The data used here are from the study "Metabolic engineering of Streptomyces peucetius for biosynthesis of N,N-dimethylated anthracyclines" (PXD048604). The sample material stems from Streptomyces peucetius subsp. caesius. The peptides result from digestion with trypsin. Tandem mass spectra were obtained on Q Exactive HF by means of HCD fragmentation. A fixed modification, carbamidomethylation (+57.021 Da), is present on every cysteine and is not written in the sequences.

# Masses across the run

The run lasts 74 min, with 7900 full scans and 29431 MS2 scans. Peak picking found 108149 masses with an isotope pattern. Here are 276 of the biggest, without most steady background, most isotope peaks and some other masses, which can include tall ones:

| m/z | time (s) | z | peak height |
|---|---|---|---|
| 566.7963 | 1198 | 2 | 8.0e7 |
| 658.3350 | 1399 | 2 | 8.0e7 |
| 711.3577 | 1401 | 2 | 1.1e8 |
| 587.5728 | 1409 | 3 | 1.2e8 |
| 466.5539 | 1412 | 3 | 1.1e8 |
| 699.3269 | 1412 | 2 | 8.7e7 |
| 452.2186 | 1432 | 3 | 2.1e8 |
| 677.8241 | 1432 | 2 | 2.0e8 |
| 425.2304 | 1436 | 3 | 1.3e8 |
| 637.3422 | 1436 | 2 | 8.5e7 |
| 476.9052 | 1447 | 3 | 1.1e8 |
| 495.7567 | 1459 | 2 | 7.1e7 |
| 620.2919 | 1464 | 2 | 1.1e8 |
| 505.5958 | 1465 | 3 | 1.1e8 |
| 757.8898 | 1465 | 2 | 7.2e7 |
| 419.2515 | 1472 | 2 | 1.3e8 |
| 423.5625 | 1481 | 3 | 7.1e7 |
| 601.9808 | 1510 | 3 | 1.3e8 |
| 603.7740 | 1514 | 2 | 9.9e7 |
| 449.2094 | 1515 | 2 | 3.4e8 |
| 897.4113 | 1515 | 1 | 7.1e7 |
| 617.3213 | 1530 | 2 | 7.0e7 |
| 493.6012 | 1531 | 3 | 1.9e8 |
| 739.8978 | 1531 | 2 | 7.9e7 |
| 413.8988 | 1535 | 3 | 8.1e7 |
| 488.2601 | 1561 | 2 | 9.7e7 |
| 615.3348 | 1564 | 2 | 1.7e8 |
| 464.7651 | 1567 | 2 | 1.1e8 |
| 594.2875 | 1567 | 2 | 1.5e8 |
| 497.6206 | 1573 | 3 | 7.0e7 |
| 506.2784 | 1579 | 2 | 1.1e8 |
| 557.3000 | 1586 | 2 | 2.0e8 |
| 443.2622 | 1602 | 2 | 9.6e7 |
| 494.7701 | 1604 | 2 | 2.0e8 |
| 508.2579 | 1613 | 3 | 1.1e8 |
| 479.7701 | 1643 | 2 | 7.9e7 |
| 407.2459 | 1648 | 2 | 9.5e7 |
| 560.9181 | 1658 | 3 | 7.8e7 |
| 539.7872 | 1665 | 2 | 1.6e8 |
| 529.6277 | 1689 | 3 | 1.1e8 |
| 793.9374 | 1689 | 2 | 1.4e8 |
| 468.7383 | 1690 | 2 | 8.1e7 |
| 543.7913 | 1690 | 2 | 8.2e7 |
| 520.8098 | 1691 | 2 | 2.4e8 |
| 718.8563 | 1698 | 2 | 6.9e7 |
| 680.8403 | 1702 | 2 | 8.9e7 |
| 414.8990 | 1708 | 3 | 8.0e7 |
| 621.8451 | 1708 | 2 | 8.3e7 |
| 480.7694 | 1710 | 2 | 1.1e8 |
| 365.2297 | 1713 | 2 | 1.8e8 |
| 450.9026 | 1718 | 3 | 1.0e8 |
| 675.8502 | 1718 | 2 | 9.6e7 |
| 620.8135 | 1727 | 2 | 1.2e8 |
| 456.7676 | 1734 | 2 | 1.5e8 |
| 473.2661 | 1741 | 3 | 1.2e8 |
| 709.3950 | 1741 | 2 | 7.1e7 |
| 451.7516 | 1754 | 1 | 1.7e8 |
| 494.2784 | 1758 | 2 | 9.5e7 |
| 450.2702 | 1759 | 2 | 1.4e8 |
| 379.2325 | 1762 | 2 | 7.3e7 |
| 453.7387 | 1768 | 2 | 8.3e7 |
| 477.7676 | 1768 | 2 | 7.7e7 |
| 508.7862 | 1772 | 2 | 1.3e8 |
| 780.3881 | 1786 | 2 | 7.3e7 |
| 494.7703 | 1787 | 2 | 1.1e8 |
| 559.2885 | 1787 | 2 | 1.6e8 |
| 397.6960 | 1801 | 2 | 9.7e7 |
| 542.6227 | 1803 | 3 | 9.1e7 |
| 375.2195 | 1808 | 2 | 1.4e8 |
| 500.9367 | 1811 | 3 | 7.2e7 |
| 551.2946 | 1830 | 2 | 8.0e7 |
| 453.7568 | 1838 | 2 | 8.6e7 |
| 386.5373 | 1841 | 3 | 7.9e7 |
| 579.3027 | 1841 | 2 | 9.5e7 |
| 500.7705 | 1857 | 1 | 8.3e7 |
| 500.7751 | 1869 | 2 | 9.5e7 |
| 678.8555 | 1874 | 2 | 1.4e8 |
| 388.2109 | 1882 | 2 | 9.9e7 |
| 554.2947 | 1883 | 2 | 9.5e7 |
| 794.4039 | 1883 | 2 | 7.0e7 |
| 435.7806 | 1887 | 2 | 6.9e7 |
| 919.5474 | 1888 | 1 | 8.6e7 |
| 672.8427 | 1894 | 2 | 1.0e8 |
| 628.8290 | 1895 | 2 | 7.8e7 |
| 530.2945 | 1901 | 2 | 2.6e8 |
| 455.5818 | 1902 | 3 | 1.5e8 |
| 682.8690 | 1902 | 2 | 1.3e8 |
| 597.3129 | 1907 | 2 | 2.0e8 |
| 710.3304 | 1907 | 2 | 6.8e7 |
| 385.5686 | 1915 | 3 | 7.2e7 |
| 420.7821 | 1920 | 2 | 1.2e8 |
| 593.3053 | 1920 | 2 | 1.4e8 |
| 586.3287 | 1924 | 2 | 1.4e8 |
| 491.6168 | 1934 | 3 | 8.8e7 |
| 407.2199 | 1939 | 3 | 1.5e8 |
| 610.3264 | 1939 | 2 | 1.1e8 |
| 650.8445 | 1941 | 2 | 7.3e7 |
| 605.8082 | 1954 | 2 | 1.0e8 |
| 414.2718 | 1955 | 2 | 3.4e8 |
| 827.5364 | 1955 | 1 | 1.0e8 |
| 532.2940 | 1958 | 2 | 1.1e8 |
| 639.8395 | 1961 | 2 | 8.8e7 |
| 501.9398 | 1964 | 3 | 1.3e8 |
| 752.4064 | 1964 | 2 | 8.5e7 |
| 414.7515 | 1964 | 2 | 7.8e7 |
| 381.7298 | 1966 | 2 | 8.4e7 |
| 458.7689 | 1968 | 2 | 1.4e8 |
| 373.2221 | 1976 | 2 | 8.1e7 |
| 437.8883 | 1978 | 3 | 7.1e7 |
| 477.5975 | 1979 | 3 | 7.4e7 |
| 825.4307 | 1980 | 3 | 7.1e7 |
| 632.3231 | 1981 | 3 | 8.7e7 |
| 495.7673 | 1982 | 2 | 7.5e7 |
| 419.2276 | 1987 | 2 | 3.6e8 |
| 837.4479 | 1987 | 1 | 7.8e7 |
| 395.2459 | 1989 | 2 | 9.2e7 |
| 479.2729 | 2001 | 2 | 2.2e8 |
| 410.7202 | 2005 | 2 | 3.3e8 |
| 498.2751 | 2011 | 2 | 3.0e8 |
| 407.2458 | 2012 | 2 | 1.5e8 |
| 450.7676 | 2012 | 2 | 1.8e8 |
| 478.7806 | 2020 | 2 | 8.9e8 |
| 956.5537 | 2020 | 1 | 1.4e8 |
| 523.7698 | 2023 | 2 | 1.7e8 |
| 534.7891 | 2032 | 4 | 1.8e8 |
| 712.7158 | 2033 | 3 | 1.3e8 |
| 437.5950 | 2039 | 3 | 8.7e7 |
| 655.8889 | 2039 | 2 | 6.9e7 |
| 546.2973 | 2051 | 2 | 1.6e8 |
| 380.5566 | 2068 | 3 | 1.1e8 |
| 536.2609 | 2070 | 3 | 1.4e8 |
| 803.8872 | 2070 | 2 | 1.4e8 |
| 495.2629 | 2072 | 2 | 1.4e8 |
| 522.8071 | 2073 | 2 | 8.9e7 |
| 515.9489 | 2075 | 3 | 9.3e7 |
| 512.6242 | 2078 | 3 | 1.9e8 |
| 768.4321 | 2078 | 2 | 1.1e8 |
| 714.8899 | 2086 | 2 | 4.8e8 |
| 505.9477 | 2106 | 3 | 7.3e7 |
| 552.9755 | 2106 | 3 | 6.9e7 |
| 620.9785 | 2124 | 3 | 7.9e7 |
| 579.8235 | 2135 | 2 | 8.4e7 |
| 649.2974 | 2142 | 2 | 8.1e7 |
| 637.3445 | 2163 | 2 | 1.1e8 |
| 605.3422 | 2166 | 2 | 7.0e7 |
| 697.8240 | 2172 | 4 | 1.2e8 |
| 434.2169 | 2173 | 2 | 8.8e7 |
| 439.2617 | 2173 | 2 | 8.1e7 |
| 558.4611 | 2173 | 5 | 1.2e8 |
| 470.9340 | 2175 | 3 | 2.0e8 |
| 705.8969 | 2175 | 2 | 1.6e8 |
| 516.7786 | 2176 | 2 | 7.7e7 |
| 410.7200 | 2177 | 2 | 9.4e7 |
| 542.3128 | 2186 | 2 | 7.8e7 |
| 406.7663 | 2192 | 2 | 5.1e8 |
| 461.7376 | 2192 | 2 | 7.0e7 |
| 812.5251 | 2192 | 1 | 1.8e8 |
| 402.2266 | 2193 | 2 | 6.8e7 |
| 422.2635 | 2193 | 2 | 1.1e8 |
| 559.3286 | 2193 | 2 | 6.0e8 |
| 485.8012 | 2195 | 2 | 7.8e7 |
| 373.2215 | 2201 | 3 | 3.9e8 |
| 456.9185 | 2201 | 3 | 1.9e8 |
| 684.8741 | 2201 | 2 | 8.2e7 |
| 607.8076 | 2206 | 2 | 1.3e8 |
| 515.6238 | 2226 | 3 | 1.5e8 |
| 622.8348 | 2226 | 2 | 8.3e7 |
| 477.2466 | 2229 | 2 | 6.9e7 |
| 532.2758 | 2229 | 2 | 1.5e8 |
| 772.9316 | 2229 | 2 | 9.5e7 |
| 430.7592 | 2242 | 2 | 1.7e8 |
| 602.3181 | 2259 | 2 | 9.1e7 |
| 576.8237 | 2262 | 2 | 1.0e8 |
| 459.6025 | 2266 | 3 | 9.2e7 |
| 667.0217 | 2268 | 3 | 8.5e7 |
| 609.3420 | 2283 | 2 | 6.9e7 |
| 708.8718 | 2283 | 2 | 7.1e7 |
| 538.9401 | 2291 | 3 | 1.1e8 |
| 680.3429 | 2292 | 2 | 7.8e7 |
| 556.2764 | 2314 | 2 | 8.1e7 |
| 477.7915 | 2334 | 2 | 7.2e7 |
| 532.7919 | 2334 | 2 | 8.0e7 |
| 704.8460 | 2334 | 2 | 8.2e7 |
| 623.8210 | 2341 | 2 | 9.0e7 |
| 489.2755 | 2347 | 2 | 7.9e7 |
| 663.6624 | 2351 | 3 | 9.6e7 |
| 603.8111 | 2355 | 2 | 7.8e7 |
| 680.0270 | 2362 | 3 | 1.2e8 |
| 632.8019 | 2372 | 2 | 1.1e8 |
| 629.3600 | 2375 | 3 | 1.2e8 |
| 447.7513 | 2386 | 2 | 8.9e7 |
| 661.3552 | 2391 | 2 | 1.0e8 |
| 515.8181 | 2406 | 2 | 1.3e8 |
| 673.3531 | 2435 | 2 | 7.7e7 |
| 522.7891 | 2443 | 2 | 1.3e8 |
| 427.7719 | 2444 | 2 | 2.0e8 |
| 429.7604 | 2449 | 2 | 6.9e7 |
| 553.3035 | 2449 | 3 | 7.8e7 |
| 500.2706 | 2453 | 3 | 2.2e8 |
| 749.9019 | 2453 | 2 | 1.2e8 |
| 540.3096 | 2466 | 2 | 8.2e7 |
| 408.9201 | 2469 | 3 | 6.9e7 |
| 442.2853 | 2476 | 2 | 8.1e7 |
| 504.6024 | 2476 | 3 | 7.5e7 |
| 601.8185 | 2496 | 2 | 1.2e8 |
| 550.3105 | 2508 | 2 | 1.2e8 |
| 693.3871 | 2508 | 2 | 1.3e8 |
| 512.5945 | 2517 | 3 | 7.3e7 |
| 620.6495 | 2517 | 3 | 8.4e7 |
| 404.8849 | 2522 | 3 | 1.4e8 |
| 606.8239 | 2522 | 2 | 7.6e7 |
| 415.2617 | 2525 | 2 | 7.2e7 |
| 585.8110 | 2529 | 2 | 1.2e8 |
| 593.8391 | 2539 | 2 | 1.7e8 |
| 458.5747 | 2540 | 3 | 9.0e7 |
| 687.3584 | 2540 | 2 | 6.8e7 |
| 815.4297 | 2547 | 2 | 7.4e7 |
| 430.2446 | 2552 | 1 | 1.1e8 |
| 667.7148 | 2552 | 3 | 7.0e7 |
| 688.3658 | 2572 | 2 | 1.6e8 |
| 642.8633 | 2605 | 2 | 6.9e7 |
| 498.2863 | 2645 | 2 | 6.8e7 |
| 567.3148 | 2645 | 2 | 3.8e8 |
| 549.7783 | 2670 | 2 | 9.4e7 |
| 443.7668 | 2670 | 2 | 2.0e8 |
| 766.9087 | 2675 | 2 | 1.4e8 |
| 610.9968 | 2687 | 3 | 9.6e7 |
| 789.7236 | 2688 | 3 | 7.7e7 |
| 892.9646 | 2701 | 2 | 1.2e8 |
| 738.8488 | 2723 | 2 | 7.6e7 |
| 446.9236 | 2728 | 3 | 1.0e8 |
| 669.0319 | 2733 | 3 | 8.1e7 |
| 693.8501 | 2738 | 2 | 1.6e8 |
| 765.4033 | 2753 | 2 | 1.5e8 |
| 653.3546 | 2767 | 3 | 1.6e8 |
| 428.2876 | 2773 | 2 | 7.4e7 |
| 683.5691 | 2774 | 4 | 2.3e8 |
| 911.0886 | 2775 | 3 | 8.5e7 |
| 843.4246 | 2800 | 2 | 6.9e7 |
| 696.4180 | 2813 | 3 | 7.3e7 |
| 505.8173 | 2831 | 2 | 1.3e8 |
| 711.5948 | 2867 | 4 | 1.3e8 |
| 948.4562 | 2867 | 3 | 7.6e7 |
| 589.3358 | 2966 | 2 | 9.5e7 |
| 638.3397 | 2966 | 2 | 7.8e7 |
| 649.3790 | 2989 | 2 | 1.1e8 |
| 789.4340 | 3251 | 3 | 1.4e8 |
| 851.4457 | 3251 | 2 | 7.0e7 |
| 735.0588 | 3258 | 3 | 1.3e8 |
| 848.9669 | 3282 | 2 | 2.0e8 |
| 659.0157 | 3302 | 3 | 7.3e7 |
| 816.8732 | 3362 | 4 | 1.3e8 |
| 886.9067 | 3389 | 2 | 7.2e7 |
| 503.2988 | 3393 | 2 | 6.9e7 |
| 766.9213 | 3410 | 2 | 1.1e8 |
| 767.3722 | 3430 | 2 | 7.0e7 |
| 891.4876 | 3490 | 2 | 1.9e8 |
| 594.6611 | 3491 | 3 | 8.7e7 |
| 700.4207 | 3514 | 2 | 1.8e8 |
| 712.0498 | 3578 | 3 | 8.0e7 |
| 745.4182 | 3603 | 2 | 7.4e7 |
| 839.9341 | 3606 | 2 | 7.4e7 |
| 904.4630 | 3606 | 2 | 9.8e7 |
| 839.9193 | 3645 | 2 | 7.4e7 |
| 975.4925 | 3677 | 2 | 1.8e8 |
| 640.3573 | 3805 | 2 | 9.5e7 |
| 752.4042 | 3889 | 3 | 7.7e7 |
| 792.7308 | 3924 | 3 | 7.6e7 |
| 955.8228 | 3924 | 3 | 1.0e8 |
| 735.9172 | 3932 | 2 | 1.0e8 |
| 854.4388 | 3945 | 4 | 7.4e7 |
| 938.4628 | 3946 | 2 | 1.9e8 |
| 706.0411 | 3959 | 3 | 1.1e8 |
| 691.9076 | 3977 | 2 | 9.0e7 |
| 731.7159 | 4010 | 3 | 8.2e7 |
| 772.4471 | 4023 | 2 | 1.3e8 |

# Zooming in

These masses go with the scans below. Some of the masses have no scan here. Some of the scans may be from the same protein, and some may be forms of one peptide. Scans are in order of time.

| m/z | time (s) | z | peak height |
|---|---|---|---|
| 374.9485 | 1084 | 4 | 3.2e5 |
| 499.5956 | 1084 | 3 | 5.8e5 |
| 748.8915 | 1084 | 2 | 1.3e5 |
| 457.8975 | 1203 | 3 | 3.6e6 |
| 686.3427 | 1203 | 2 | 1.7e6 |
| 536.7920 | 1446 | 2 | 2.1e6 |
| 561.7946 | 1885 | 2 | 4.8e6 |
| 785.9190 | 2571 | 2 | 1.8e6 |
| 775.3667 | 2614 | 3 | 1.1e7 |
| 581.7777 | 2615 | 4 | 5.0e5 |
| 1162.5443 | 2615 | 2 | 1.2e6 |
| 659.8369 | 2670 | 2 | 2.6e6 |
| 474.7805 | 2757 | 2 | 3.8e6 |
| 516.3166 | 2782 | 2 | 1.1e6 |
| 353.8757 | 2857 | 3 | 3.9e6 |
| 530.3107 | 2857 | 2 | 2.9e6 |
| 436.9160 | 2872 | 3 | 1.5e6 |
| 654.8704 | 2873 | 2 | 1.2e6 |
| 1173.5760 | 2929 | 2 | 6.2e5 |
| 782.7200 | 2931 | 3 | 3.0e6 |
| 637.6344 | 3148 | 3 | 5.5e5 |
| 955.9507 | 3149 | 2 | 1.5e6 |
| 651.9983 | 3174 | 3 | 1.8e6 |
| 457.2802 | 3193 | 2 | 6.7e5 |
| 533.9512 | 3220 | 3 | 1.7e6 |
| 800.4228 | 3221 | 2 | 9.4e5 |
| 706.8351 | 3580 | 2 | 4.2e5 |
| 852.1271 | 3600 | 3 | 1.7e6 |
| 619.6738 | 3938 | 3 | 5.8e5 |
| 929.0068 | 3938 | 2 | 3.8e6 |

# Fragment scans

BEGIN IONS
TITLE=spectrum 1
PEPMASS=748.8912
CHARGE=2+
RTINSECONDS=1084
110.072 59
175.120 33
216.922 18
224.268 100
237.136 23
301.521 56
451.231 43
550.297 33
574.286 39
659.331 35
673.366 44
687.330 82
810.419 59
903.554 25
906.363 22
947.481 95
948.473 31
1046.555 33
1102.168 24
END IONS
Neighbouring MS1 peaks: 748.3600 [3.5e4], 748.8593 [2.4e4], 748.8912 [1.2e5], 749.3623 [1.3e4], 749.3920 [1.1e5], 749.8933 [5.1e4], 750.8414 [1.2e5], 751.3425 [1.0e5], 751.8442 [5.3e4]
Candidate peptides:
  AELHVHHVGSASPR [0.90]
Assignments: y1 at 175.120; y6 at 574.286; y7 at 673.366; y8 at 810.419; y9 at 947.481; y10 at 1046.555; b4 at 451.231; b5 at 550.297; internal HV at 237.136; H immonium at 110.072

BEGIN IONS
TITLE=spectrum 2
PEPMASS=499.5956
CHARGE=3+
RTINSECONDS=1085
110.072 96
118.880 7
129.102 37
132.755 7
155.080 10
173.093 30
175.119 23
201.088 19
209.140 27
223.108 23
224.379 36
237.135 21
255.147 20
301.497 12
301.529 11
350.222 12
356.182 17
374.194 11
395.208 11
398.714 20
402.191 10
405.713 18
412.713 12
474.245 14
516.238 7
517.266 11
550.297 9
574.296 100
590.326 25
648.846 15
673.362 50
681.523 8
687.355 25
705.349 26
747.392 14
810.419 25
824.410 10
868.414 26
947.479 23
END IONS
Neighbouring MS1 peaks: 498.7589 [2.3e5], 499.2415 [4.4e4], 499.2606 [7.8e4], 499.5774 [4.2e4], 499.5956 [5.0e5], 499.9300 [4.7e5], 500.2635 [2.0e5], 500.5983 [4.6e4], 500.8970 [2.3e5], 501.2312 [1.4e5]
Same neutral mass as scan 1, in a different charge state and at about the same time. Shared peaks include scan 1's b5, y1, y6, y7, y8 and y9.
Candidate peptides:
  AELHVHHVGSASPR [0.99]
Assignments: y1 at 175.119; y5 at 517.266; y6 at 574.296; y7 at 673.362; y8 at 810.419; y8²⁺ at 405.713; y9 at 947.479; y9²⁺ at 474.245; y11³⁺ at 395.208; y12²⁺ at 648.846; b2 at 201.088; b5 at 550.297; b6 at 687.355; b7 at 824.410; b7²⁺ at 412.713; y2-NH3 at 255.147; a2 at 173.093; internal HV-CO at 209.140; internal HV at 237.135; internal HVH at 374.194; H immonium at 110.072

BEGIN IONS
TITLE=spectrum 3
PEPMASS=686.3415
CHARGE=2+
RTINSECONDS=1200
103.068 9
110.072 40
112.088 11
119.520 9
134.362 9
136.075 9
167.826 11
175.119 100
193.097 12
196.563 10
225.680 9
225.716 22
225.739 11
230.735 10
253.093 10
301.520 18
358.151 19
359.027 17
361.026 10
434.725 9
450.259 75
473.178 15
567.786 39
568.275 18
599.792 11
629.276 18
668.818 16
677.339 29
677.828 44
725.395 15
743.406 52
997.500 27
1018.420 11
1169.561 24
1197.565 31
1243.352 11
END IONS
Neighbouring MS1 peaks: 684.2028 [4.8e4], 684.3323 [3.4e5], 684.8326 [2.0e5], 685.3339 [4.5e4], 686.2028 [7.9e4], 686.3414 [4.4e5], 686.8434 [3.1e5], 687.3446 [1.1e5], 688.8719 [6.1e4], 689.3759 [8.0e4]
Candidate peptides:
  GYHDRPGLTAER [0.90]
Assignments: y1 at 175.119; y7 at 743.406; y8²⁺ at 450.259; b3 at 358.151; b4 at 473.178; b5 at 629.276; b11 at 1197.565; y7-H2O at 725.395; y10-NH3²⁺ at 567.786; a2 at 193.097; precursor-H2O²⁺ at 677.339; precursor-NH3²⁺ at 677.828; internal HD at 253.093; H immonium at 110.072; R-NH3 immonium at 112.088; Y immonium at 136.075

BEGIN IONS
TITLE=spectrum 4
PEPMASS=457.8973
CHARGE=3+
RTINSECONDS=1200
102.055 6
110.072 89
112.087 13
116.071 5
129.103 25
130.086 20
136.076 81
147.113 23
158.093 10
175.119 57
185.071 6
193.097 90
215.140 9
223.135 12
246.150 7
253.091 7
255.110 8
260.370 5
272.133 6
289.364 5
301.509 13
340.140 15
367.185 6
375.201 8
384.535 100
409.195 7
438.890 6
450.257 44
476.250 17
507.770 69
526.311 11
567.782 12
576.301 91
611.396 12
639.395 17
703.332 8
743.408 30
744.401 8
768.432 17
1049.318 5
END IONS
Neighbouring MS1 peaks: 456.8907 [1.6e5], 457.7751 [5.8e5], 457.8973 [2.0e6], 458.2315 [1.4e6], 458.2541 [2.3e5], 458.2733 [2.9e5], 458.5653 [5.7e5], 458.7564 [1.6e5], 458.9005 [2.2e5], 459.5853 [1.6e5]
Same neutral mass as scan 3, in a different charge state and at about the same time. Recurring here: scan 3's y1, y7 and y8²⁺.
Candidate peptides:
  GYHDRPGLTAER [0.99]
Assignments: y1 at 175.119; y3 at 375.201; y4 at 476.250; y7 at 743.408; y8²⁺ at 450.257; y9²⁺ at 507.770; y10²⁺ at 576.301; y10³⁺ at 384.535; y11³⁺ at 438.890; y1-NH3 at 158.093; y10-NH3²⁺ at 567.782; b3-H2O at 340.140; a2 at 193.097; internal LT at 215.140; internal HDR at 409.195; E immonium at 102.055; H immonium at 110.072; R-NH3 immonium at 112.087; Y immonium at 136.076

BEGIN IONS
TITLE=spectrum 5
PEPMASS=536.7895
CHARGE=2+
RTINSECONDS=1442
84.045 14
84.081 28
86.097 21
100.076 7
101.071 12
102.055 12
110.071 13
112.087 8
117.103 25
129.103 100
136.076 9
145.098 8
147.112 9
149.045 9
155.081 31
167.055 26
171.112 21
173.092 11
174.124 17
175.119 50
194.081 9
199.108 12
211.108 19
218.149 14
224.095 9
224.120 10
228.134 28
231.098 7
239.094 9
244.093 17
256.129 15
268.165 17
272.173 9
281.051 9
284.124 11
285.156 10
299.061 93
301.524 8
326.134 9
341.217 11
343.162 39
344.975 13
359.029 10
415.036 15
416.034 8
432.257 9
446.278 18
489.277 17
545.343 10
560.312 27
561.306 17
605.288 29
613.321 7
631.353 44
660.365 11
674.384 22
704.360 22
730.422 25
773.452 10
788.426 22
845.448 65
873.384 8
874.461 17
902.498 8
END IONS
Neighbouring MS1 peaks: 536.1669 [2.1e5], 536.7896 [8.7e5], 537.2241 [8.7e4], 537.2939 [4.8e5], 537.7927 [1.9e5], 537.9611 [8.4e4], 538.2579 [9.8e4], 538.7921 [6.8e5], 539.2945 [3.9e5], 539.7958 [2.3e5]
Candidate peptides:
  TPGLVGSQDAK [0.90]
Assignments: y1 at 147.112; y2 at 218.149; y6 at 605.288; y7 at 704.360; y9 at 874.461; b2 at 199.108; b3 at 256.129; y1-H2O at 129.103; a2 at 171.112; a3 at 228.134; Q-NH3 immonium at 84.045; K-NH3 immonium at 84.081; L/I immonium at 86.097; Q immonium at 101.071

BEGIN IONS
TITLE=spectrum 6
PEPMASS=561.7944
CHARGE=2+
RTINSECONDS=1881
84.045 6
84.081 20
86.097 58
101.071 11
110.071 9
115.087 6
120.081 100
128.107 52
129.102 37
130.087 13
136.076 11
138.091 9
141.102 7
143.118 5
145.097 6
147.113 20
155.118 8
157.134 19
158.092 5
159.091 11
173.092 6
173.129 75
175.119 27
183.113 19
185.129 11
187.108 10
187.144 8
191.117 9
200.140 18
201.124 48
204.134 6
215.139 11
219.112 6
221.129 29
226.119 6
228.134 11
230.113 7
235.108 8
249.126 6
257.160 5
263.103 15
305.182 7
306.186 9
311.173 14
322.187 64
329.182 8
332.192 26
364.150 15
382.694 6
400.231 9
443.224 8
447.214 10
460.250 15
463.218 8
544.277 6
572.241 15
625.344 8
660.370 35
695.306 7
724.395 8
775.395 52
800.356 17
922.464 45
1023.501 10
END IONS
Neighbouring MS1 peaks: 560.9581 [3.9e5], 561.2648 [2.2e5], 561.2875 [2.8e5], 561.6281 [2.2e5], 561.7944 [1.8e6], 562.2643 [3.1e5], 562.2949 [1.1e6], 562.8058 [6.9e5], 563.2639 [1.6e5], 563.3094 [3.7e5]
Candidate peptides:
  VTFDVTQGQK [0.99]
Assignments: y1 at 147.113; y3 at 332.192; y4 at 460.250; y6 at 660.370; y7 at 775.395; y8 at 922.464; y9 at 1023.501; b2 at 201.124; b4 at 463.218; y1-H2O at 129.102; y1-NH3 at 130.087; y2-H2O at 257.160; y4-NH3 at 443.224; b2-H2O at 183.113; b5-H2O at 544.277; a2 at 173.129; internal TF-CO at 221.129; internal TQ at 230.113; internal FD-CO at 235.108; internal TF at 249.126; internal FD at 263.103; internal VTQ-H2O at 311.173; internal VTQ at 329.182; internal TFD at 364.150; Q-NH3 immonium at 84.045; K-NH3 immonium at 84.081; Q immonium at 101.071; F immonium at 120.081

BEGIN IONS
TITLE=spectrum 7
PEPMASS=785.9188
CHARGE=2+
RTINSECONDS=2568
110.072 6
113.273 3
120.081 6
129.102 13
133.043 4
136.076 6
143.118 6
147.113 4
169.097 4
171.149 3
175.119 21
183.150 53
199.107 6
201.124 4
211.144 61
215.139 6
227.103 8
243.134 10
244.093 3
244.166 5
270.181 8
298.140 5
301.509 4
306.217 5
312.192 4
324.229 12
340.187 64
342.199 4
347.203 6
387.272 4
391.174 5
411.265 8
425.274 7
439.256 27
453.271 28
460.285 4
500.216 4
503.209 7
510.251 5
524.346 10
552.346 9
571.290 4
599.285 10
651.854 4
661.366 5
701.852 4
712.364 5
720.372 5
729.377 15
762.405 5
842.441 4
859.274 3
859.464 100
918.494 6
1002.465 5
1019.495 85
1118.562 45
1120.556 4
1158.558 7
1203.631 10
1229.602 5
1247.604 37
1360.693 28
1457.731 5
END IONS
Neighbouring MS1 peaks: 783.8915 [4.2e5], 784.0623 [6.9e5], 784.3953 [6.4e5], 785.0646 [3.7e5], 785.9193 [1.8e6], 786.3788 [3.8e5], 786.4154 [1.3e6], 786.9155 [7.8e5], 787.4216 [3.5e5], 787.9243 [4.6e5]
Candidate peptides:
  IPLEVCPTSNIATR [0.99]
Assignments: y1 at 175.119; y3 at 347.203; y4 at 460.285; y6 at 661.366; y7 at 762.405; y8 at 859.464; y9 at 1019.495; y9²⁺ at 510.251; y10 at 1118.562; y11 at 1247.604; y12 at 1360.693; y13 at 1457.731; y13²⁺ at 729.377; b2 at 211.144; b3 at 324.229; b4 at 453.271; b6 at 712.364; y8-NH3 at 842.441; y9-NH3 at 1002.465; y11-H2O at 1229.602; y13-H2O²⁺ at 720.372; b3-H2O at 306.217; a2 at 183.150; a4 at 425.274; internal PT at 199.107; internal LE-CO at 215.139; internal LE at 243.134; internal PLE at 340.187; internal PLEV at 439.256; internal PLEVC at 599.285; C(cam) immonium at 133.043

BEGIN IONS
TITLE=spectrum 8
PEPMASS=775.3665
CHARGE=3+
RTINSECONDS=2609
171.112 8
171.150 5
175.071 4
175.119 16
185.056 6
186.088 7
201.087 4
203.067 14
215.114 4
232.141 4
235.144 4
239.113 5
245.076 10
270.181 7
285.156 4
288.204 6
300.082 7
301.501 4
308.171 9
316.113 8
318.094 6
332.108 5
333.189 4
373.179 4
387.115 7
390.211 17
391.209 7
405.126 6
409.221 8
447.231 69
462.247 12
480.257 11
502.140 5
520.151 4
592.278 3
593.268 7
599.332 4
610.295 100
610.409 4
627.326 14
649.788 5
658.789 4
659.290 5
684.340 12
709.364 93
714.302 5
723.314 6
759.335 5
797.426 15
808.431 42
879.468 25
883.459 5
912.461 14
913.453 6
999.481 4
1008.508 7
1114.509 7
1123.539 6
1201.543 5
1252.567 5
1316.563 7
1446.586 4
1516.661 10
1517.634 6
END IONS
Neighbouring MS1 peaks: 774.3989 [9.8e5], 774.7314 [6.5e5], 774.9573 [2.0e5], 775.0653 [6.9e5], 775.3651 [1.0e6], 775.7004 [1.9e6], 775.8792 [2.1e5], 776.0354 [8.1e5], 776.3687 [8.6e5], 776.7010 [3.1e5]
Candidate peptides:
  AVHTAFGLDSDSDEAVVYGGTGR [0.99]
Assignments: y1 at 175.119; y2 at 232.141; y3 at 333.189; y4 at 390.211; y5 at 447.231; y6 at 610.295; y7 at 709.364; y8 at 808.431; y9 at 879.468; y10 at 1008.508; y11 at 1123.539; b2 at 171.112; b3 at 308.171; b4 at 409.221; b5 at 480.257; b6 at 627.326; b7 at 684.340; b8 at 797.426; b9 at 912.461; b10 at 999.481; b11 at 1114.509; b12 at 1201.543; b13 at 1316.563; b13²⁺ at 658.789; b14²⁺ at 723.314; b15 at 1516.661; y2-NH3 at 215.114; y4-NH3 at 373.179; y6-H2O at 592.278; y6-NH3 at 593.268; b4-H2O at 391.209; b5-H2O at 462.247; b13-H2O²⁺ at 649.788; b14-H2O²⁺ at 714.302; a6 at 599.332; internal DS-CO at 175.071; internal DS-H2O at 185.056; internal EA at 201.087; internal DS at 203.067; internal HT at 239.113; internal DE at 245.076; internal AVV at 270.181; internal DSD-H2O at 300.082; internal DEA at 316.113; internal DSD at 318.094; internal SDE at 332.108; internal DSDS at 405.126; b13²⁺ isotope at 659.290

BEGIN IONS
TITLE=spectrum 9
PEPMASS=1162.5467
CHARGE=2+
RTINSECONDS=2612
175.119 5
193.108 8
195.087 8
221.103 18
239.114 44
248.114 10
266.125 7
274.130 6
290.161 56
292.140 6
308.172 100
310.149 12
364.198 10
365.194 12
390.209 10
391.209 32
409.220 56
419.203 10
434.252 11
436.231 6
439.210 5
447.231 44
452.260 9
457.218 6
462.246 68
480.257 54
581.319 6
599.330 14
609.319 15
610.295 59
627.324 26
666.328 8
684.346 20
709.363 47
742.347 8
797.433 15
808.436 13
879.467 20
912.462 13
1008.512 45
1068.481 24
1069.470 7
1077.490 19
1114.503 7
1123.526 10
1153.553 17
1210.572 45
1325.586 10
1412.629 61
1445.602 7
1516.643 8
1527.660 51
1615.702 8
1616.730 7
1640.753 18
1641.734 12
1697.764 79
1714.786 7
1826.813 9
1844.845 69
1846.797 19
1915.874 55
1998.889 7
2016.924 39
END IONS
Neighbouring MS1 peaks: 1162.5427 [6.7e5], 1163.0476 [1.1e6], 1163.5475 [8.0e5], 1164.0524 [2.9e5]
Same neutral mass as scan 8, in a different charge state and at about the same time. Shared peaks include that scan's y4, y5, y6, y7, y8, y9, y10 and y11.
Candidate peptides:
  AVHTAFGLDSDSDEAVVYGGTGR [0.99]
Assignments: y1 at 175.119; y4 at 390.209; y5 at 447.231; y6 at 610.295; y7 at 709.363; y8 at 808.436; y9 at 879.467; y10 at 1008.512; y11 at 1123.526; y12 at 1210.572; y13 at 1325.586; y14 at 1412.629; y15 at 1527.660; y16 at 1640.753; y17 at 1697.764; y18 at 1844.845; y19 at 1915.874; y20 at 2016.924; y21²⁺ at 1077.490; b3 at 308.172; b4 at 409.220; b5 at 480.257; b6 at 627.324; b7 at 684.346; b8 at 797.433; b9 at 912.462; b11 at 1114.503; b14 at 1445.602; b15 at 1516.643; b16 at 1615.702; b17 at 1714.786; y18-H2O at 1826.813; y20-H2O at 1998.889; y21-H2O²⁺ at 1068.481; b3-H2O at 290.161; b4-H2O at 391.209; b5-H2O at 462.246; b6-H2O at 609.319; b7-H2O at 666.328; a5 at 452.260; a6 at 599.330; precursor-H2O²⁺ at 1153.553; internal HT-H2O at 221.103; internal HT at 239.114; internal HTA-H2O at 292.140; internal HTA at 310.149; internal HTAF at 457.218

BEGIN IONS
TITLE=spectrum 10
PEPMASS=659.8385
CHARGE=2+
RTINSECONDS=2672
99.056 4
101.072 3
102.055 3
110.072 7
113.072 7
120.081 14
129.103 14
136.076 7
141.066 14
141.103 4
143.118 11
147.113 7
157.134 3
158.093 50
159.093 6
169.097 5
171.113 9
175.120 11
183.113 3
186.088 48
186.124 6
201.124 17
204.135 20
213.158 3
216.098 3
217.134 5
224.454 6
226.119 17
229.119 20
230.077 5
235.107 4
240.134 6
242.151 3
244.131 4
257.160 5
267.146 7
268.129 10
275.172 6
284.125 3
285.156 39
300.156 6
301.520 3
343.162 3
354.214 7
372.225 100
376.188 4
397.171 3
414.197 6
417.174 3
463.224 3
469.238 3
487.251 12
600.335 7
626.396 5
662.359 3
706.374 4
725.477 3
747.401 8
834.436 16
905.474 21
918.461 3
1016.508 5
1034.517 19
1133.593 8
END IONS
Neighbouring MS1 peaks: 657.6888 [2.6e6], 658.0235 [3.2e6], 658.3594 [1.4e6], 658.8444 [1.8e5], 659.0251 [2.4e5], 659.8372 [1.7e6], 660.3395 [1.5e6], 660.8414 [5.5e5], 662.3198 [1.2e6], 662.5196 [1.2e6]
Candidate peptides:
  NAVEASFLDPAGK [0.99]
Assignments: y1 at 147.113; y2 at 204.135; y3 at 275.172; y4 at 372.225; y5 at 487.251; y6 at 600.335; y7 at 747.401; y8 at 834.436; y9 at 905.474; y10 at 1034.517; y11 at 1133.593; b2 at 186.088; b3 at 285.156; b4 at 414.197; y1-H2O at 129.103; y2-H2O at 186.124; y4-H2O at 354.214; y5-H2O at 469.238; y10-H2O at 1016.508; b3-H2O at 267.146; b3-NH3 at 268.129; b4-NH3 at 397.171; a2 at 158.093; a3 at 257.160; internal PA-CO at 141.103; internal AV-CO at 143.118; internal PA at 169.097; internal AV at 171.113; internal VE-CO at 201.124; internal PAG at 226.119; internal VE at 229.119; internal SF at 235.107; internal DPA at 284.125; internal AVE at 300.156; internal FLD at 376.188; E immonium at 102.055; F immonium at 120.081

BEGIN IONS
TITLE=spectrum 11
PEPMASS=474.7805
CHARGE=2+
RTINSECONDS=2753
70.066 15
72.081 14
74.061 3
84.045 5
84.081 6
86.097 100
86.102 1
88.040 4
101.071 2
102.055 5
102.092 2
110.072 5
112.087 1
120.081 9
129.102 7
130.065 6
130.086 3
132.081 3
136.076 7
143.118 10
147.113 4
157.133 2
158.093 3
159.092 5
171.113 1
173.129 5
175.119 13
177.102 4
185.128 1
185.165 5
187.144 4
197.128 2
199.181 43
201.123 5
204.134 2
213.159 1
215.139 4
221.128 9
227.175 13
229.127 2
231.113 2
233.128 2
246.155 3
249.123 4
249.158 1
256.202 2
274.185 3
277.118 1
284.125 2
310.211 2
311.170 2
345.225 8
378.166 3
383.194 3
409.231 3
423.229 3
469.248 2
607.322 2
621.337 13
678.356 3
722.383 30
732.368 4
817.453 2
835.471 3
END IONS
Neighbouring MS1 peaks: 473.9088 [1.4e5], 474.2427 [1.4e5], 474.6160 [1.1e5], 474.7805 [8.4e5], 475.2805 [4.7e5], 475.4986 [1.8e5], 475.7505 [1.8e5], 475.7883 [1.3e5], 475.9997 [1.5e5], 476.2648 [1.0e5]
Candidate peptides:
  LLTFEVAR [0.99]
Assignments: y1 at 175.119; y2 at 246.155; y3 at 345.225; y5 at 621.337; y5²⁺ at 311.170; y6 at 722.383; y7 at 835.471; b2 at 227.175; y1-NH3 at 158.093; y2-NH3 at 229.127; y7-H2O at 817.453; y7-H2O²⁺ at 409.231; b3-H2O at 310.211; a2 at 199.181; internal VA-CO at 143.118; internal VA at 171.113; internal LT-CO at 187.144; internal LT-H2O at 197.128; internal LT at 215.139; internal TF-CO at 221.128; internal TF-H2O at 231.113; internal TF at 249.123; internal FE at 277.118; internal TFE at 378.166; V immonium at 72.081; T immonium at 74.061; E-H2O immonium at 84.045; L/I immonium at 86.097; E immonium at 102.055; R-NH3 immonium at 112.087; F immonium at 120.081

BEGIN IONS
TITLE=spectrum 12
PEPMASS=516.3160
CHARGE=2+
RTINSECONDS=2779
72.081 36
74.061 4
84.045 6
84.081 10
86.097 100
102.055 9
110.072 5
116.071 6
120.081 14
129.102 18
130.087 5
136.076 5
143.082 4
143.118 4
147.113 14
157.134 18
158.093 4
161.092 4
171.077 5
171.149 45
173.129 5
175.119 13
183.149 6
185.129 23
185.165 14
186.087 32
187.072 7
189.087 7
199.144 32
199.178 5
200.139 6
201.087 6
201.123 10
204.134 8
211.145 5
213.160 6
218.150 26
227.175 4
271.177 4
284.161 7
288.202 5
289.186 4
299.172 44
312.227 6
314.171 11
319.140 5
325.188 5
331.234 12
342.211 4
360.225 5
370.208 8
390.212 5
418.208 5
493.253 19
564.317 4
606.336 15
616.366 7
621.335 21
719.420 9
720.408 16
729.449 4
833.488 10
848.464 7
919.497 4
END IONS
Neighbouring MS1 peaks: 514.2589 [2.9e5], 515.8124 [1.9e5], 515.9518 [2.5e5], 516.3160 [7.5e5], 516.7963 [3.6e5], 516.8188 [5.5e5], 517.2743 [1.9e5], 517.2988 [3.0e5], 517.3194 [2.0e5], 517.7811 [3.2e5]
Candidate peptides:
  VVIVGGFGVGK [0.99]
Assignments: y1 at 147.113; y2 at 204.134; y4 at 360.225; y6 at 564.317; y7 at 621.335; y8 at 720.408; y9 at 833.488; b2 at 199.144; b3 at 312.227; y1-H2O at 129.102; y1-NH3 at 130.087; y4-H2O at 342.211; a2 at 171.149; internal VI-CO at 185.165; internal VI at 213.160; internal GGFG at 319.140; V immonium at 72.081; K-NH3 immonium at 84.081; L/I immonium at 86.097; F immonium at 120.081
Another precursor seems to contribute: IAELIGNFR, charge 2, m/z 516.80; its peaks: y1 at 175.119; b2 at 185.129; b3 at 314.171; y4 at 493.253; y5 at 606.336; y6 at 719.420; y7 at 848.464; y8 at 919.497

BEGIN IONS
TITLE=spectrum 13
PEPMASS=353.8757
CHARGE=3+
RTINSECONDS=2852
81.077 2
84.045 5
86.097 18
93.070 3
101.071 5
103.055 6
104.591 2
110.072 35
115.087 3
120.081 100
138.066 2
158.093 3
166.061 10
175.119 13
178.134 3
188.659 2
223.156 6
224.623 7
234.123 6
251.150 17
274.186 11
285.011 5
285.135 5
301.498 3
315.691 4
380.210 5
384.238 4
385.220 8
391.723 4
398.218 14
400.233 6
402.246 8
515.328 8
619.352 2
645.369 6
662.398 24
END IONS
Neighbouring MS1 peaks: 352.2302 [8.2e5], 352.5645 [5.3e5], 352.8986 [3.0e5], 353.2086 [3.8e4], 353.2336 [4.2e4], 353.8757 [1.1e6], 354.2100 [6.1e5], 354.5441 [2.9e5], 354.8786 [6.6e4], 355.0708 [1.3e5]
Candidate peptides:
  FLHFLQVR [0.99]
Assignments: y1 at 175.119; y2 at 274.186; y3 at 402.246; y4 at 515.328; y5 at 662.398; y6²⁺ at 400.233; b3 at 398.218; y1-NH3 at 158.093; y3-H2O at 384.238; y3-NH3 at 385.220; y5-NH3 at 645.369; y6-NH3²⁺ at 391.723; b3-H2O at 380.210; internal LH-CO at 223.156; internal LH at 251.150; internal HF at 285.135; Q-NH3 immonium at 84.045; L/I immonium at 86.097; Q immonium at 101.071; H immonium at 110.072; F immonium at 120.081

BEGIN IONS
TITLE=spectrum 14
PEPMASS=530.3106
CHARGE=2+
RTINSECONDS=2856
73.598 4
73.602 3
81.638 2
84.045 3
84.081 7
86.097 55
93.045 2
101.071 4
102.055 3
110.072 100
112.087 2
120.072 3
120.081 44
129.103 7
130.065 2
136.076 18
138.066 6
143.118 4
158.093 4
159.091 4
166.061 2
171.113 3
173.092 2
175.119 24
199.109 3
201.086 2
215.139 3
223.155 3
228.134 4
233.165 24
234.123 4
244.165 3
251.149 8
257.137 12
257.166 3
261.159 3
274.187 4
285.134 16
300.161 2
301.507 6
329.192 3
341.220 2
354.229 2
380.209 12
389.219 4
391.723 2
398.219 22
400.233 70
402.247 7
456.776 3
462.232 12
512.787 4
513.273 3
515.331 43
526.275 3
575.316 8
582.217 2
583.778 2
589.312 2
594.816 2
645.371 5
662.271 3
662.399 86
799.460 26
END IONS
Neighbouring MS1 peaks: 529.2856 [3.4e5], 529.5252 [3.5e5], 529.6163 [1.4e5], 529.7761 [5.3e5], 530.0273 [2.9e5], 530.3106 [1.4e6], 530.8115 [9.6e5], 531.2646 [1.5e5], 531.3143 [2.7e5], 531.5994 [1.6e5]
Same neutral mass as scan 13, at another charge and at about the same time. Shared peaks include that scan's b3, y1, y2, y3, y4, y5 and y6²⁺.
Candidate peptides:
  FLHFLQVR [0.99]
Assignments: y1 at 175.119; y2 at 274.187; y3 at 402.247; y4 at 515.331; y5 at 662.399; y6 at 799.460; y6²⁺ at 400.233; y7²⁺ at 456.776; b2 at 261.159; b3 at 398.219; y1-NH3 at 158.093; y5-NH3 at 645.371; y6-NH3²⁺ at 391.723; b3-H2O at 380.209; a2 at 233.165; internal LH-CO at 223.155; internal QV at 228.134; internal LH at 251.149; internal HF at 285.134; internal LQV at 341.220; internal FLQ at 389.219; internal HFLQ at 526.275; Q-NH3 immonium at 84.045; L/I immonium at 86.097; Q immonium at 101.071; H immonium at 110.072; R-NH3 immonium at 112.087; F immonium at 120.081

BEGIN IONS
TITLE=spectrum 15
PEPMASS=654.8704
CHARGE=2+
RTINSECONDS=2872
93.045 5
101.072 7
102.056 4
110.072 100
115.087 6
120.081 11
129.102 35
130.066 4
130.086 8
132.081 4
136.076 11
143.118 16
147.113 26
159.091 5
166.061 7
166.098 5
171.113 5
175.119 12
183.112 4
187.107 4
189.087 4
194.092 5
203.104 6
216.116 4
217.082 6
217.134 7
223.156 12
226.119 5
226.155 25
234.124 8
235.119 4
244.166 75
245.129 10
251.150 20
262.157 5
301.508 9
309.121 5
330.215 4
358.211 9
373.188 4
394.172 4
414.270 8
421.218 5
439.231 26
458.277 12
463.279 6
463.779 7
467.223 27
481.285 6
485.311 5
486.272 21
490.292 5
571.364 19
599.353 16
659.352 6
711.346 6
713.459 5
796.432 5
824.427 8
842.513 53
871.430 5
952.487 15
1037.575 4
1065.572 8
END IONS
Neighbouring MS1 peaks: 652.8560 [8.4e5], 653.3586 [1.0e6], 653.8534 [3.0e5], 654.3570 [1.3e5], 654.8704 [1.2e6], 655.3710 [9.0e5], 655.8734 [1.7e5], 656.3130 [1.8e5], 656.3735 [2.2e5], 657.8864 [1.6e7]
Candidate peptides:
  TDLHPFIAGLPK [0.99]
Assignments: y1 at 147.113; y2 at 244.166; y4 at 414.270; y5 at 485.311; y8 at 842.513; y9²⁺ at 490.292; b2 at 217.082; b4 at 467.223; b6 at 711.346; b7 at 824.427; b9 at 952.487; b10 at 1065.572; y1-H2O at 129.102; y1-NH3 at 130.086; y2-H2O at 226.155; b8-H2O²⁺ at 439.231; a2 at 189.087; a7 at 796.432; a10 at 1037.575; internal GL-CO at 143.118; internal GL at 171.113; internal PF-CO at 217.134; internal LH-CO at 223.156; internal HP at 235.119; internal PF at 245.129; internal LH at 251.150; internal PFI at 358.211; internal PFIAG at 486.272; internal PFIAGL at 599.353; H immonium at 110.072; F immonium at 120.081

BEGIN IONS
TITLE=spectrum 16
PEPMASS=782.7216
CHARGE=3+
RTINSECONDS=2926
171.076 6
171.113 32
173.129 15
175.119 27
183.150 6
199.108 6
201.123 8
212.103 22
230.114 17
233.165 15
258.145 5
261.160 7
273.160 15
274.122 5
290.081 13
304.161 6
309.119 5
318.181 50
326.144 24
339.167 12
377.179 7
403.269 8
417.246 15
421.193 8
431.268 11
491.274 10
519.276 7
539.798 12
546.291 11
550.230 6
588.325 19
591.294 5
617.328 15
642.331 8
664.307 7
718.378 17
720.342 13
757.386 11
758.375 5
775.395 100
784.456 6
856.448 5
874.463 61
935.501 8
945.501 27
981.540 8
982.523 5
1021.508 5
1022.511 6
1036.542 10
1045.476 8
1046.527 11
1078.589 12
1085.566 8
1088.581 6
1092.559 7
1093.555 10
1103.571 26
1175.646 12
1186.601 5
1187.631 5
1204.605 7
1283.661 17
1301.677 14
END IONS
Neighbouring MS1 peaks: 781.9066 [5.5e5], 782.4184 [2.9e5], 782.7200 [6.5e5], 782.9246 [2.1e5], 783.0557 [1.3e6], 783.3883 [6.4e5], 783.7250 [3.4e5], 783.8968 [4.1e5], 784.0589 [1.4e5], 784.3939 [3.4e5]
Candidate peptides:
  AVFLCEPNNPTGTAVGTAELER [0.99]
Assignments: y1 at 175.119; y2 at 304.161; y3 at 417.246; y4 at 546.291; y5 at 617.328; y6 at 718.378; y7 at 775.395; y8 at 874.463; y9 at 945.501; y11 at 1103.571; y12 at 1204.605; y13 at 1301.677; b2 at 171.113; b3 at 318.181; b4 at 431.268; b5 at 591.294; b6 at 720.342; b9 at 1045.476; y7-H2O at 757.386; y7-NH3 at 758.375; y8-H2O at 856.448; y11-H2O at 1085.566; y12-H2O at 1186.601; y13-H2O at 1283.661; y13-H2O²⁺ at 642.331; a4 at 403.269; internal PT at 199.108; internal PN at 212.103; internal GTA at 230.114; internal FL-CO at 233.165; internal VGT at 258.145; internal FL at 261.160; internal LC at 274.122; internal CE at 290.081; internal PNN at 326.144; internal FLC at 421.193; internal FLCE at 550.230

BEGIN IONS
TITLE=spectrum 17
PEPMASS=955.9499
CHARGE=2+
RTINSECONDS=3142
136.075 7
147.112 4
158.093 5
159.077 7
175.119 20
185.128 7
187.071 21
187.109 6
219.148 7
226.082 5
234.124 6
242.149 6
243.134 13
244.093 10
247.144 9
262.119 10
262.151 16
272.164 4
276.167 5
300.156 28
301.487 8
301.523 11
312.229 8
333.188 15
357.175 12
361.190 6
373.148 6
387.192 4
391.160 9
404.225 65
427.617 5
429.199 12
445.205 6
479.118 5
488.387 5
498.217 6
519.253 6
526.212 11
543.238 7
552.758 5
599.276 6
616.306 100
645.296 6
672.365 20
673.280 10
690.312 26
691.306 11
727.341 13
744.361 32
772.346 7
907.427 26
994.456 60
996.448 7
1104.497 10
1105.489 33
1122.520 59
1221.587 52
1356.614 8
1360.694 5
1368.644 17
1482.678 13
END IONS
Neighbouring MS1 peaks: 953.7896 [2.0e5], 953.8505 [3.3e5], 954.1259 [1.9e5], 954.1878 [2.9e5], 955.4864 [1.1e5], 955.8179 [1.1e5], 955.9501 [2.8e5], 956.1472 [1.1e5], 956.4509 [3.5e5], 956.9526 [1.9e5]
Candidate peptides:
  DALENFVQSYQPDAASR [0.99]
Assignments: y1 at 175.119; y2 at 262.151; y3 at 333.188; y4 at 404.225; y5 at 519.253; y6 at 616.306; y7 at 744.361; y8 at 907.427; y9 at 994.456; y10 at 1122.520; y11 at 1221.587; y12 at 1368.644; b2 at 187.071; b3 at 300.156; b4 at 429.199; b5 at 543.238; b6 at 690.312; y1-NH3 at 158.093; y6-NH3 at 599.276; y7-NH3 at 727.341; y10-H2O at 1104.497; y10-NH3 at 1105.489; y10-H2O²⁺ at 552.758; b5-NH3 at 526.212; b6-NH3 at 673.280; b7-NH3 at 772.346; a2 at 159.077; a3 at 272.164; internal AL at 185.128; internal FV-CO at 219.148; internal EN-H2O at 226.082; internal NF-CO at 234.124; internal LE at 243.134; internal EN at 244.093; internal FV at 247.144; internal NF at 262.119; internal LEN at 357.175; internal NFV at 361.190; internal ENF-H2O at 373.148; internal ENF at 391.160; Y immonium at 136.075

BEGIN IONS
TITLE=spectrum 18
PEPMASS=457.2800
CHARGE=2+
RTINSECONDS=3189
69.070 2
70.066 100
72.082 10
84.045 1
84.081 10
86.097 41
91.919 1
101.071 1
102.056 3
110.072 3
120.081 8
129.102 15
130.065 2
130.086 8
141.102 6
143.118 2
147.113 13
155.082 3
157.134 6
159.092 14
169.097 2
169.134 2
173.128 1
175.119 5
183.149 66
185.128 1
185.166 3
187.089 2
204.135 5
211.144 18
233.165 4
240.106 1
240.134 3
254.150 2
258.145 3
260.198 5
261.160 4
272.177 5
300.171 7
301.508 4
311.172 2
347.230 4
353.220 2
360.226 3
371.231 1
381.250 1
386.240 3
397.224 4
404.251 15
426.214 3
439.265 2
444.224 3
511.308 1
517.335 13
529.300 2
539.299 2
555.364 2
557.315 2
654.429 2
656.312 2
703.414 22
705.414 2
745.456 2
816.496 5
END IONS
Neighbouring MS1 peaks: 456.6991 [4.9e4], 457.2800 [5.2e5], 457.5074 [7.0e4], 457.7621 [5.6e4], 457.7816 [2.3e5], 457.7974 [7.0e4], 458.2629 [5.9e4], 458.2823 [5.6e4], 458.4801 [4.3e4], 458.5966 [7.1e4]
Candidate peptides:
  PLWLGSIK [0.50]
  PLWLGSLK [0.50]
The sequence fits with Ile and with Leu.
Assignments (top candidate): y1 at 147.113; y2 at 260.198; y3 at 347.230; y4 at 404.251; y5 at 517.335; y6 at 703.414; y7 at 816.496; b2 at 211.144; b3 at 397.224; y1-H2O at 129.102; y1-NH3 at 130.086; y4-H2O at 386.240; a2 at 183.149; internal LGS-H2O at 240.134; internal LGS at 258.145; internal LW-CO at 272.177; internal LW at 300.171; internal LGSI at 371.231; internal WLGS at 444.224; P immonium at 70.066; K-NH3 immonium at 84.081; L/I immonium at 86.097; W immonium at 159.092

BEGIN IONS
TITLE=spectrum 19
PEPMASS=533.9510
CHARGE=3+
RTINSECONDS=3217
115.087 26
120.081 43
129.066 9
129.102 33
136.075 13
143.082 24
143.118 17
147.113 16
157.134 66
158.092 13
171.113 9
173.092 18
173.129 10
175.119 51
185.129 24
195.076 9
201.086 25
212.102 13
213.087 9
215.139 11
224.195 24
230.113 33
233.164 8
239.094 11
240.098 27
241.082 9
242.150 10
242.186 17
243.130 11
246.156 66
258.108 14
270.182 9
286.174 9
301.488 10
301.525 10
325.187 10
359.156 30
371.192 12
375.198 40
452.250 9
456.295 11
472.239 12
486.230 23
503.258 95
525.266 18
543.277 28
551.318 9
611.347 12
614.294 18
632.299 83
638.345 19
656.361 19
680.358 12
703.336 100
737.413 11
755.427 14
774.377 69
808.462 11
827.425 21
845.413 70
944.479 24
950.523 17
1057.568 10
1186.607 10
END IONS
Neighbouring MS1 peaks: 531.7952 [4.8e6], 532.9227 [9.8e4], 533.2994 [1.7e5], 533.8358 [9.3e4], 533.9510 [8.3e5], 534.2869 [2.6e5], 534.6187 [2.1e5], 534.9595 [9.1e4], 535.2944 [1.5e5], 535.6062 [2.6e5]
Candidate peptides:
  ALTQELVAAAEQEAR [0.99]
Assignments: y1 at 175.119; y2 at 246.156; y3 at 375.198; y4 at 503.258; y5 at 632.299; y6 at 703.336; y7 at 774.377; y8 at 845.413; y9 at 944.479; y10 at 1057.568; y11 at 1186.607; b2 at 185.129; b3 at 286.174; b5 at 543.277; b6 at 656.361; b7 at 755.427; y1-NH3 at 158.092; y4-NH3 at 486.230; y4-H2O²⁺ at 243.130; y5-H2O at 614.294; b5-H2O at 525.266; b6-H2O at 638.345; b7-H2O at 737.413; b8-H2O at 808.462; b10-H2O at 950.523; a2 at 157.134; internal AA-CO at 115.087; internal AA at 143.082; internal VA-CO at 143.118; internal VA at 171.113; internal AE-CO at 173.092; internal AE at 201.086; internal TQ-H2O at 212.102; internal LT at 215.139; internal TQ at 230.113; internal QE-H2O at 240.098; internal VAA at 242.150; internal QE at 258.108; internal TQE at 359.156; internal QEL at 371.192; internal LTQE at 472.239

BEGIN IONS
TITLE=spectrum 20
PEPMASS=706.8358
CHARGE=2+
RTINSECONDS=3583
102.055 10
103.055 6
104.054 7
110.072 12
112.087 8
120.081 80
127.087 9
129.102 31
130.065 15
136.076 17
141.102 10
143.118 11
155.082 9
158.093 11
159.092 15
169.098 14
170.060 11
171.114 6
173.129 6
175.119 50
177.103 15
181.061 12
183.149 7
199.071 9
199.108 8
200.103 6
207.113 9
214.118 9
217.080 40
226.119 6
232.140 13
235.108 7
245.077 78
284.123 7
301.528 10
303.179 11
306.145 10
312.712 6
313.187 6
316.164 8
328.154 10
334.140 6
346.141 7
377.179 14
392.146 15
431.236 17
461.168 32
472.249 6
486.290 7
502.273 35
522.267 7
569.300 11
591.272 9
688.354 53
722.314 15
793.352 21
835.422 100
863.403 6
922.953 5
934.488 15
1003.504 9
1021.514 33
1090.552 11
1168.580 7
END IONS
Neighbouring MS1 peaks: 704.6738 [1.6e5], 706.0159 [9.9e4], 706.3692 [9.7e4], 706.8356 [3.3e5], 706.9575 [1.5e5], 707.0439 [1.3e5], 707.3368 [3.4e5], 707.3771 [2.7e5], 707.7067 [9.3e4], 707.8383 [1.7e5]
Candidate peptides:
  DEFSVFWAQAGR [0.99]
Assignments: y1 at 175.119; y2 at 232.140; y3 at 303.179; y4 at 431.236; y5 at 502.273; y6 at 688.354; y7 at 835.422; y8 at 934.488; y9 at 1021.514; y10 at 1168.580; b2 at 245.077; b3 at 392.146; y1-NH3 at 158.093; y9-H2O at 1003.504; b4-H2O at 461.168; a2 at 217.080; internal AQ at 200.103; internal FS-CO at 207.113; internal FS at 235.108; E immonium at 102.055; R-NH3 immonium at 112.087; F immonium at 120.081; W immonium at 159.092

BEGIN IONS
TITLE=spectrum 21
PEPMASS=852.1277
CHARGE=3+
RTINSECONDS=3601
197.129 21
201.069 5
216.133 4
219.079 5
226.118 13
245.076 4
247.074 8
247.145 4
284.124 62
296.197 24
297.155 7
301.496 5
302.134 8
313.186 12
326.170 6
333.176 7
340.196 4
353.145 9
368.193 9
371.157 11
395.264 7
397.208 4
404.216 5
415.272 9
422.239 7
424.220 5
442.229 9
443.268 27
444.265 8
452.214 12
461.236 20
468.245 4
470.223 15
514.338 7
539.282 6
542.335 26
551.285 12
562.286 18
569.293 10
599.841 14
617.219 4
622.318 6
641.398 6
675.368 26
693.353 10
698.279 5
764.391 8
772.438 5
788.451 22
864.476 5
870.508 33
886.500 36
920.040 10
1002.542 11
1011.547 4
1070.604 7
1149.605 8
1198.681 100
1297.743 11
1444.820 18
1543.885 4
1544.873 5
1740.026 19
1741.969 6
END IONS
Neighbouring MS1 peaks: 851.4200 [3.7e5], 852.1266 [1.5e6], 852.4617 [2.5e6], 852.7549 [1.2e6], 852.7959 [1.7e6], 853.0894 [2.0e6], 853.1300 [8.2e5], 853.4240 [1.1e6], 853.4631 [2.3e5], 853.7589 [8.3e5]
Candidate peptides:
  MDPADSVVPVVFVPSKPVLTETAR [0.90]
Assignments: y8 at 886.500; y11 at 1198.681; y11²⁺ at 599.841; y12 at 1297.743; y13 at 1444.820; y14 at 1543.885; y14²⁺ at 772.438; y16 at 1740.026; y16²⁺ at 870.508; y17²⁺ at 920.040; y20²⁺ at 1070.604; b2 at 247.074; b6 at 617.219; b7-H2O at 698.279; a2 at 219.079; internal DPA at 284.124; internal VVP at 296.197; internal DSV at 302.134; internal PSK at 313.186; internal PADS at 371.157; internal VVPV at 395.264; internal PVVF at 443.268; internal PADSV at 470.223; internal PVVFV at 542.335; internal PADSVV at 569.293

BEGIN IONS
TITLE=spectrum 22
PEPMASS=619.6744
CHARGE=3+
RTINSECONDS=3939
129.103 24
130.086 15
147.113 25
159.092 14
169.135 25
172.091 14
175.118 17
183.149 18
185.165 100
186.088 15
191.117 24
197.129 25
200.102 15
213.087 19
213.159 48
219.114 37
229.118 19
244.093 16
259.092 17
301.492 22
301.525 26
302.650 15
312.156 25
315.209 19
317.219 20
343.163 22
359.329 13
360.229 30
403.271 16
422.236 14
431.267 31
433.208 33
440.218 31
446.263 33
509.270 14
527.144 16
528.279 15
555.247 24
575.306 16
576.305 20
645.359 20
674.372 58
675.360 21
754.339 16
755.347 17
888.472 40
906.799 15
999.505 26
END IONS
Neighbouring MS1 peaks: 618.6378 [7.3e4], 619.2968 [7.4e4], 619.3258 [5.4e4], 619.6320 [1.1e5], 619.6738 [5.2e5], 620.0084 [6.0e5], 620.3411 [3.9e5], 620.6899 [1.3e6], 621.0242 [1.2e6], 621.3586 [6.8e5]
Candidate peptides:
  VLFAVDPVQDVVEEAVK [0.99]
Assignments: y1 at 147.113; y3 at 317.219; y4 at 446.263; y5 at 575.306; y6 at 674.372; y8 at 888.472; b2 at 213.159; b3 at 360.229; b4 at 431.267; b6 at 645.359; y1-H2O at 129.103; y1-NH3 at 130.086; y9-NH3 at 999.505; a2 at 185.165; a4 at 403.271; internal PV-CO at 169.135; internal FA-CO at 191.117; internal PV at 197.129; internal DP at 213.087; internal FA at 219.114; internal VE at 229.118; internal QD at 244.093; internal EE at 259.092; internal VDP at 312.156; internal VQD at 343.163; internal FAVD at 433.208; internal DPVQ at 440.218

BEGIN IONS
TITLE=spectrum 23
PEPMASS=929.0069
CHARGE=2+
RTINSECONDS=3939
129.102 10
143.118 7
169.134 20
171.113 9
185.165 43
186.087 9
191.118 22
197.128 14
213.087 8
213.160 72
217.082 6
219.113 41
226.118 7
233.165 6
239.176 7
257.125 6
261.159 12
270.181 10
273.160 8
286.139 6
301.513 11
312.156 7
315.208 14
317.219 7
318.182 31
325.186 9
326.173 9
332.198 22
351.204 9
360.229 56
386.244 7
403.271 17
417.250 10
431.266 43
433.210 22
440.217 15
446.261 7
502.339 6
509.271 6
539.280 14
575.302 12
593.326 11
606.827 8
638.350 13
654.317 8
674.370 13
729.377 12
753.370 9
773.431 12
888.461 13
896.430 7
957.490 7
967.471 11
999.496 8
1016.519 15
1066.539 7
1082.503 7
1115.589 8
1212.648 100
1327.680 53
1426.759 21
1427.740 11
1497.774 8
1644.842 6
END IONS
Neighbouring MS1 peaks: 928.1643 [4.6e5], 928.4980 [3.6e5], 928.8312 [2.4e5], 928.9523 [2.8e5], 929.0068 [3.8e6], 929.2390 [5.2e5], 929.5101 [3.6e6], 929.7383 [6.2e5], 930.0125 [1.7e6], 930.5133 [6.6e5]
The same neutral mass as scan 22, in a different charge state and at about the same time. Recurring here: scan 22's b2, b3, b4, y3, y4, y5, y6 and y8.
Candidate peptides:
  VLFAVDPVQDVVEEAVK [0.99]
Assignments: y3 at 317.219; y4 at 446.261; y5 at 575.302; y6 at 674.370; y7 at 773.431; y8 at 888.461; y9 at 1016.519; y10 at 1115.589; y11 at 1212.648; y11²⁺ at 606.827; y12 at 1327.680; y13 at 1426.759; y14 at 1497.774; y15 at 1644.842; b2 at 213.160; b3 at 360.229; b4 at 431.266; y1-H2O at 129.102; y9-NH3 at 999.496; b10-H2O at 1066.539; a2 at 185.165; a4 at 403.271; internal AV-CO at 143.118; internal PV-CO at 169.134; internal AV at 171.113; internal FA-CO at 191.118; internal PV at 197.128; internal DP at 213.087; internal FA at 219.113; internal LF-CO at 233.165; internal LF at 261.159; internal AVD at 286.139; internal VDP at 312.156; internal FAV at 318.182; internal PVQ at 325.186; internal LFA at 332.198; internal FAVD at 433.210; internal PVQDV at 539.280; internal PVQDVV at 638.350

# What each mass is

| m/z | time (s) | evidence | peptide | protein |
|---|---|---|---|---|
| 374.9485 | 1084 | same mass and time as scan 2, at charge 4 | AELHVHHVGSASPR | Adenosine deaminase (A0ABY6ICG8) |
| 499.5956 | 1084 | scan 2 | AELHVHHVGSASPR | Adenosine deaminase (A0ABY6ICG8) |
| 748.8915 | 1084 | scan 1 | AELHVHHVGSASPR | Adenosine deaminase (A0ABY6ICG8) |
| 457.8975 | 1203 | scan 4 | GYHDRPGLTAER | - |
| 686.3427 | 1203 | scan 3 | GYHDRPGLTAER | - |
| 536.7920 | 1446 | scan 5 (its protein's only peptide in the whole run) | TPGLVGSQDAK | Helicase C-terminal domain-containing protein (A0ABY6IHR4) (rests on one peptide) |
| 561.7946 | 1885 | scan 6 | VTFDVTQGQK | Cold-shock protein (A0ABY6I3K5) |
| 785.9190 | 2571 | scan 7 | IPLEVCPTSNIATR | Adenosine deaminase (A0ABY6ICG8) |
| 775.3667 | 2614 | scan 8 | AVHTAFGLDSDSDEAVVYGGTGR | - |
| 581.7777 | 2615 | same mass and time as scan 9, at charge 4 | AVHTAFGLDSDSDEAVVYGGTGR | - |
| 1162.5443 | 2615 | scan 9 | AVHTAFGLDSDSDEAVVYGGTGR | - |
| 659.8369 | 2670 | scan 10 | NAVEASFLDPAGK | Adenosine deaminase (A0ABY6ICG8) |
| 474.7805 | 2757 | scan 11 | LLTFEVAR | Adenosine deaminase (A0ABY6ICG8) |
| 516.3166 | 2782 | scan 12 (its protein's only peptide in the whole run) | VVIVGGFGVGK | ATP/GTP-binding protein (A0ABY6IHC5) (rests on one peptide) |
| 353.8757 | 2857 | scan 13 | FLHFLQVR | - |
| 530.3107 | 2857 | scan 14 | FLHFLQVR | - |
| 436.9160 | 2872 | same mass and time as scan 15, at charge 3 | TDLHPFIAGLPK | Adenosine deaminase (A0ABY6ICG8) |
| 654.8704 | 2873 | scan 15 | TDLHPFIAGLPK | Adenosine deaminase (A0ABY6ICG8) |
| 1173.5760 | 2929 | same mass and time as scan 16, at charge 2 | AVFLCEPNNPTGTAVGTAELER | - |
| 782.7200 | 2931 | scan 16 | AVFLCEPNNPTGTAVGTAELER | - |
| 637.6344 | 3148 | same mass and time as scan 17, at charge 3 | DALENFVQSYQPDAASR | - |
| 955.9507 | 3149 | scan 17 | DALENFVQSYQPDAASR | - |
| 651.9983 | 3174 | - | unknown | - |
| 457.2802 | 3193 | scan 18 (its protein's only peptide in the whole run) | PLWLGSIK (I or L uncertain) | Polyketide synthase (C4TAQ9) (rests on one peptide) |
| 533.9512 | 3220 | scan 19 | ALTQELVAAAEQEAR | - |
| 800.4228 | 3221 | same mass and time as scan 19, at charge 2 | ALTQELVAAAEQEAR | - |
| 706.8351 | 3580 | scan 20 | DEFSVFWAQAGR | - |
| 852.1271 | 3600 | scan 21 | MDPADSVVPVVFVPSKPVLTETAR | - |
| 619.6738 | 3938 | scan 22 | VLFAVDPVQDVVEEAVK | - |
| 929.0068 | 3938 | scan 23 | VLFAVDPVQDVVEEAVK | - |

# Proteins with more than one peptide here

- Scans 1, 2, 7, 10, 11 and 15: 5 peptides of Adenosine deaminase (OGH68_26735, A0ABY6ICG8). These scans cover residues 2-27, 79-86, 241-254 and 312-324 of its 341 residues.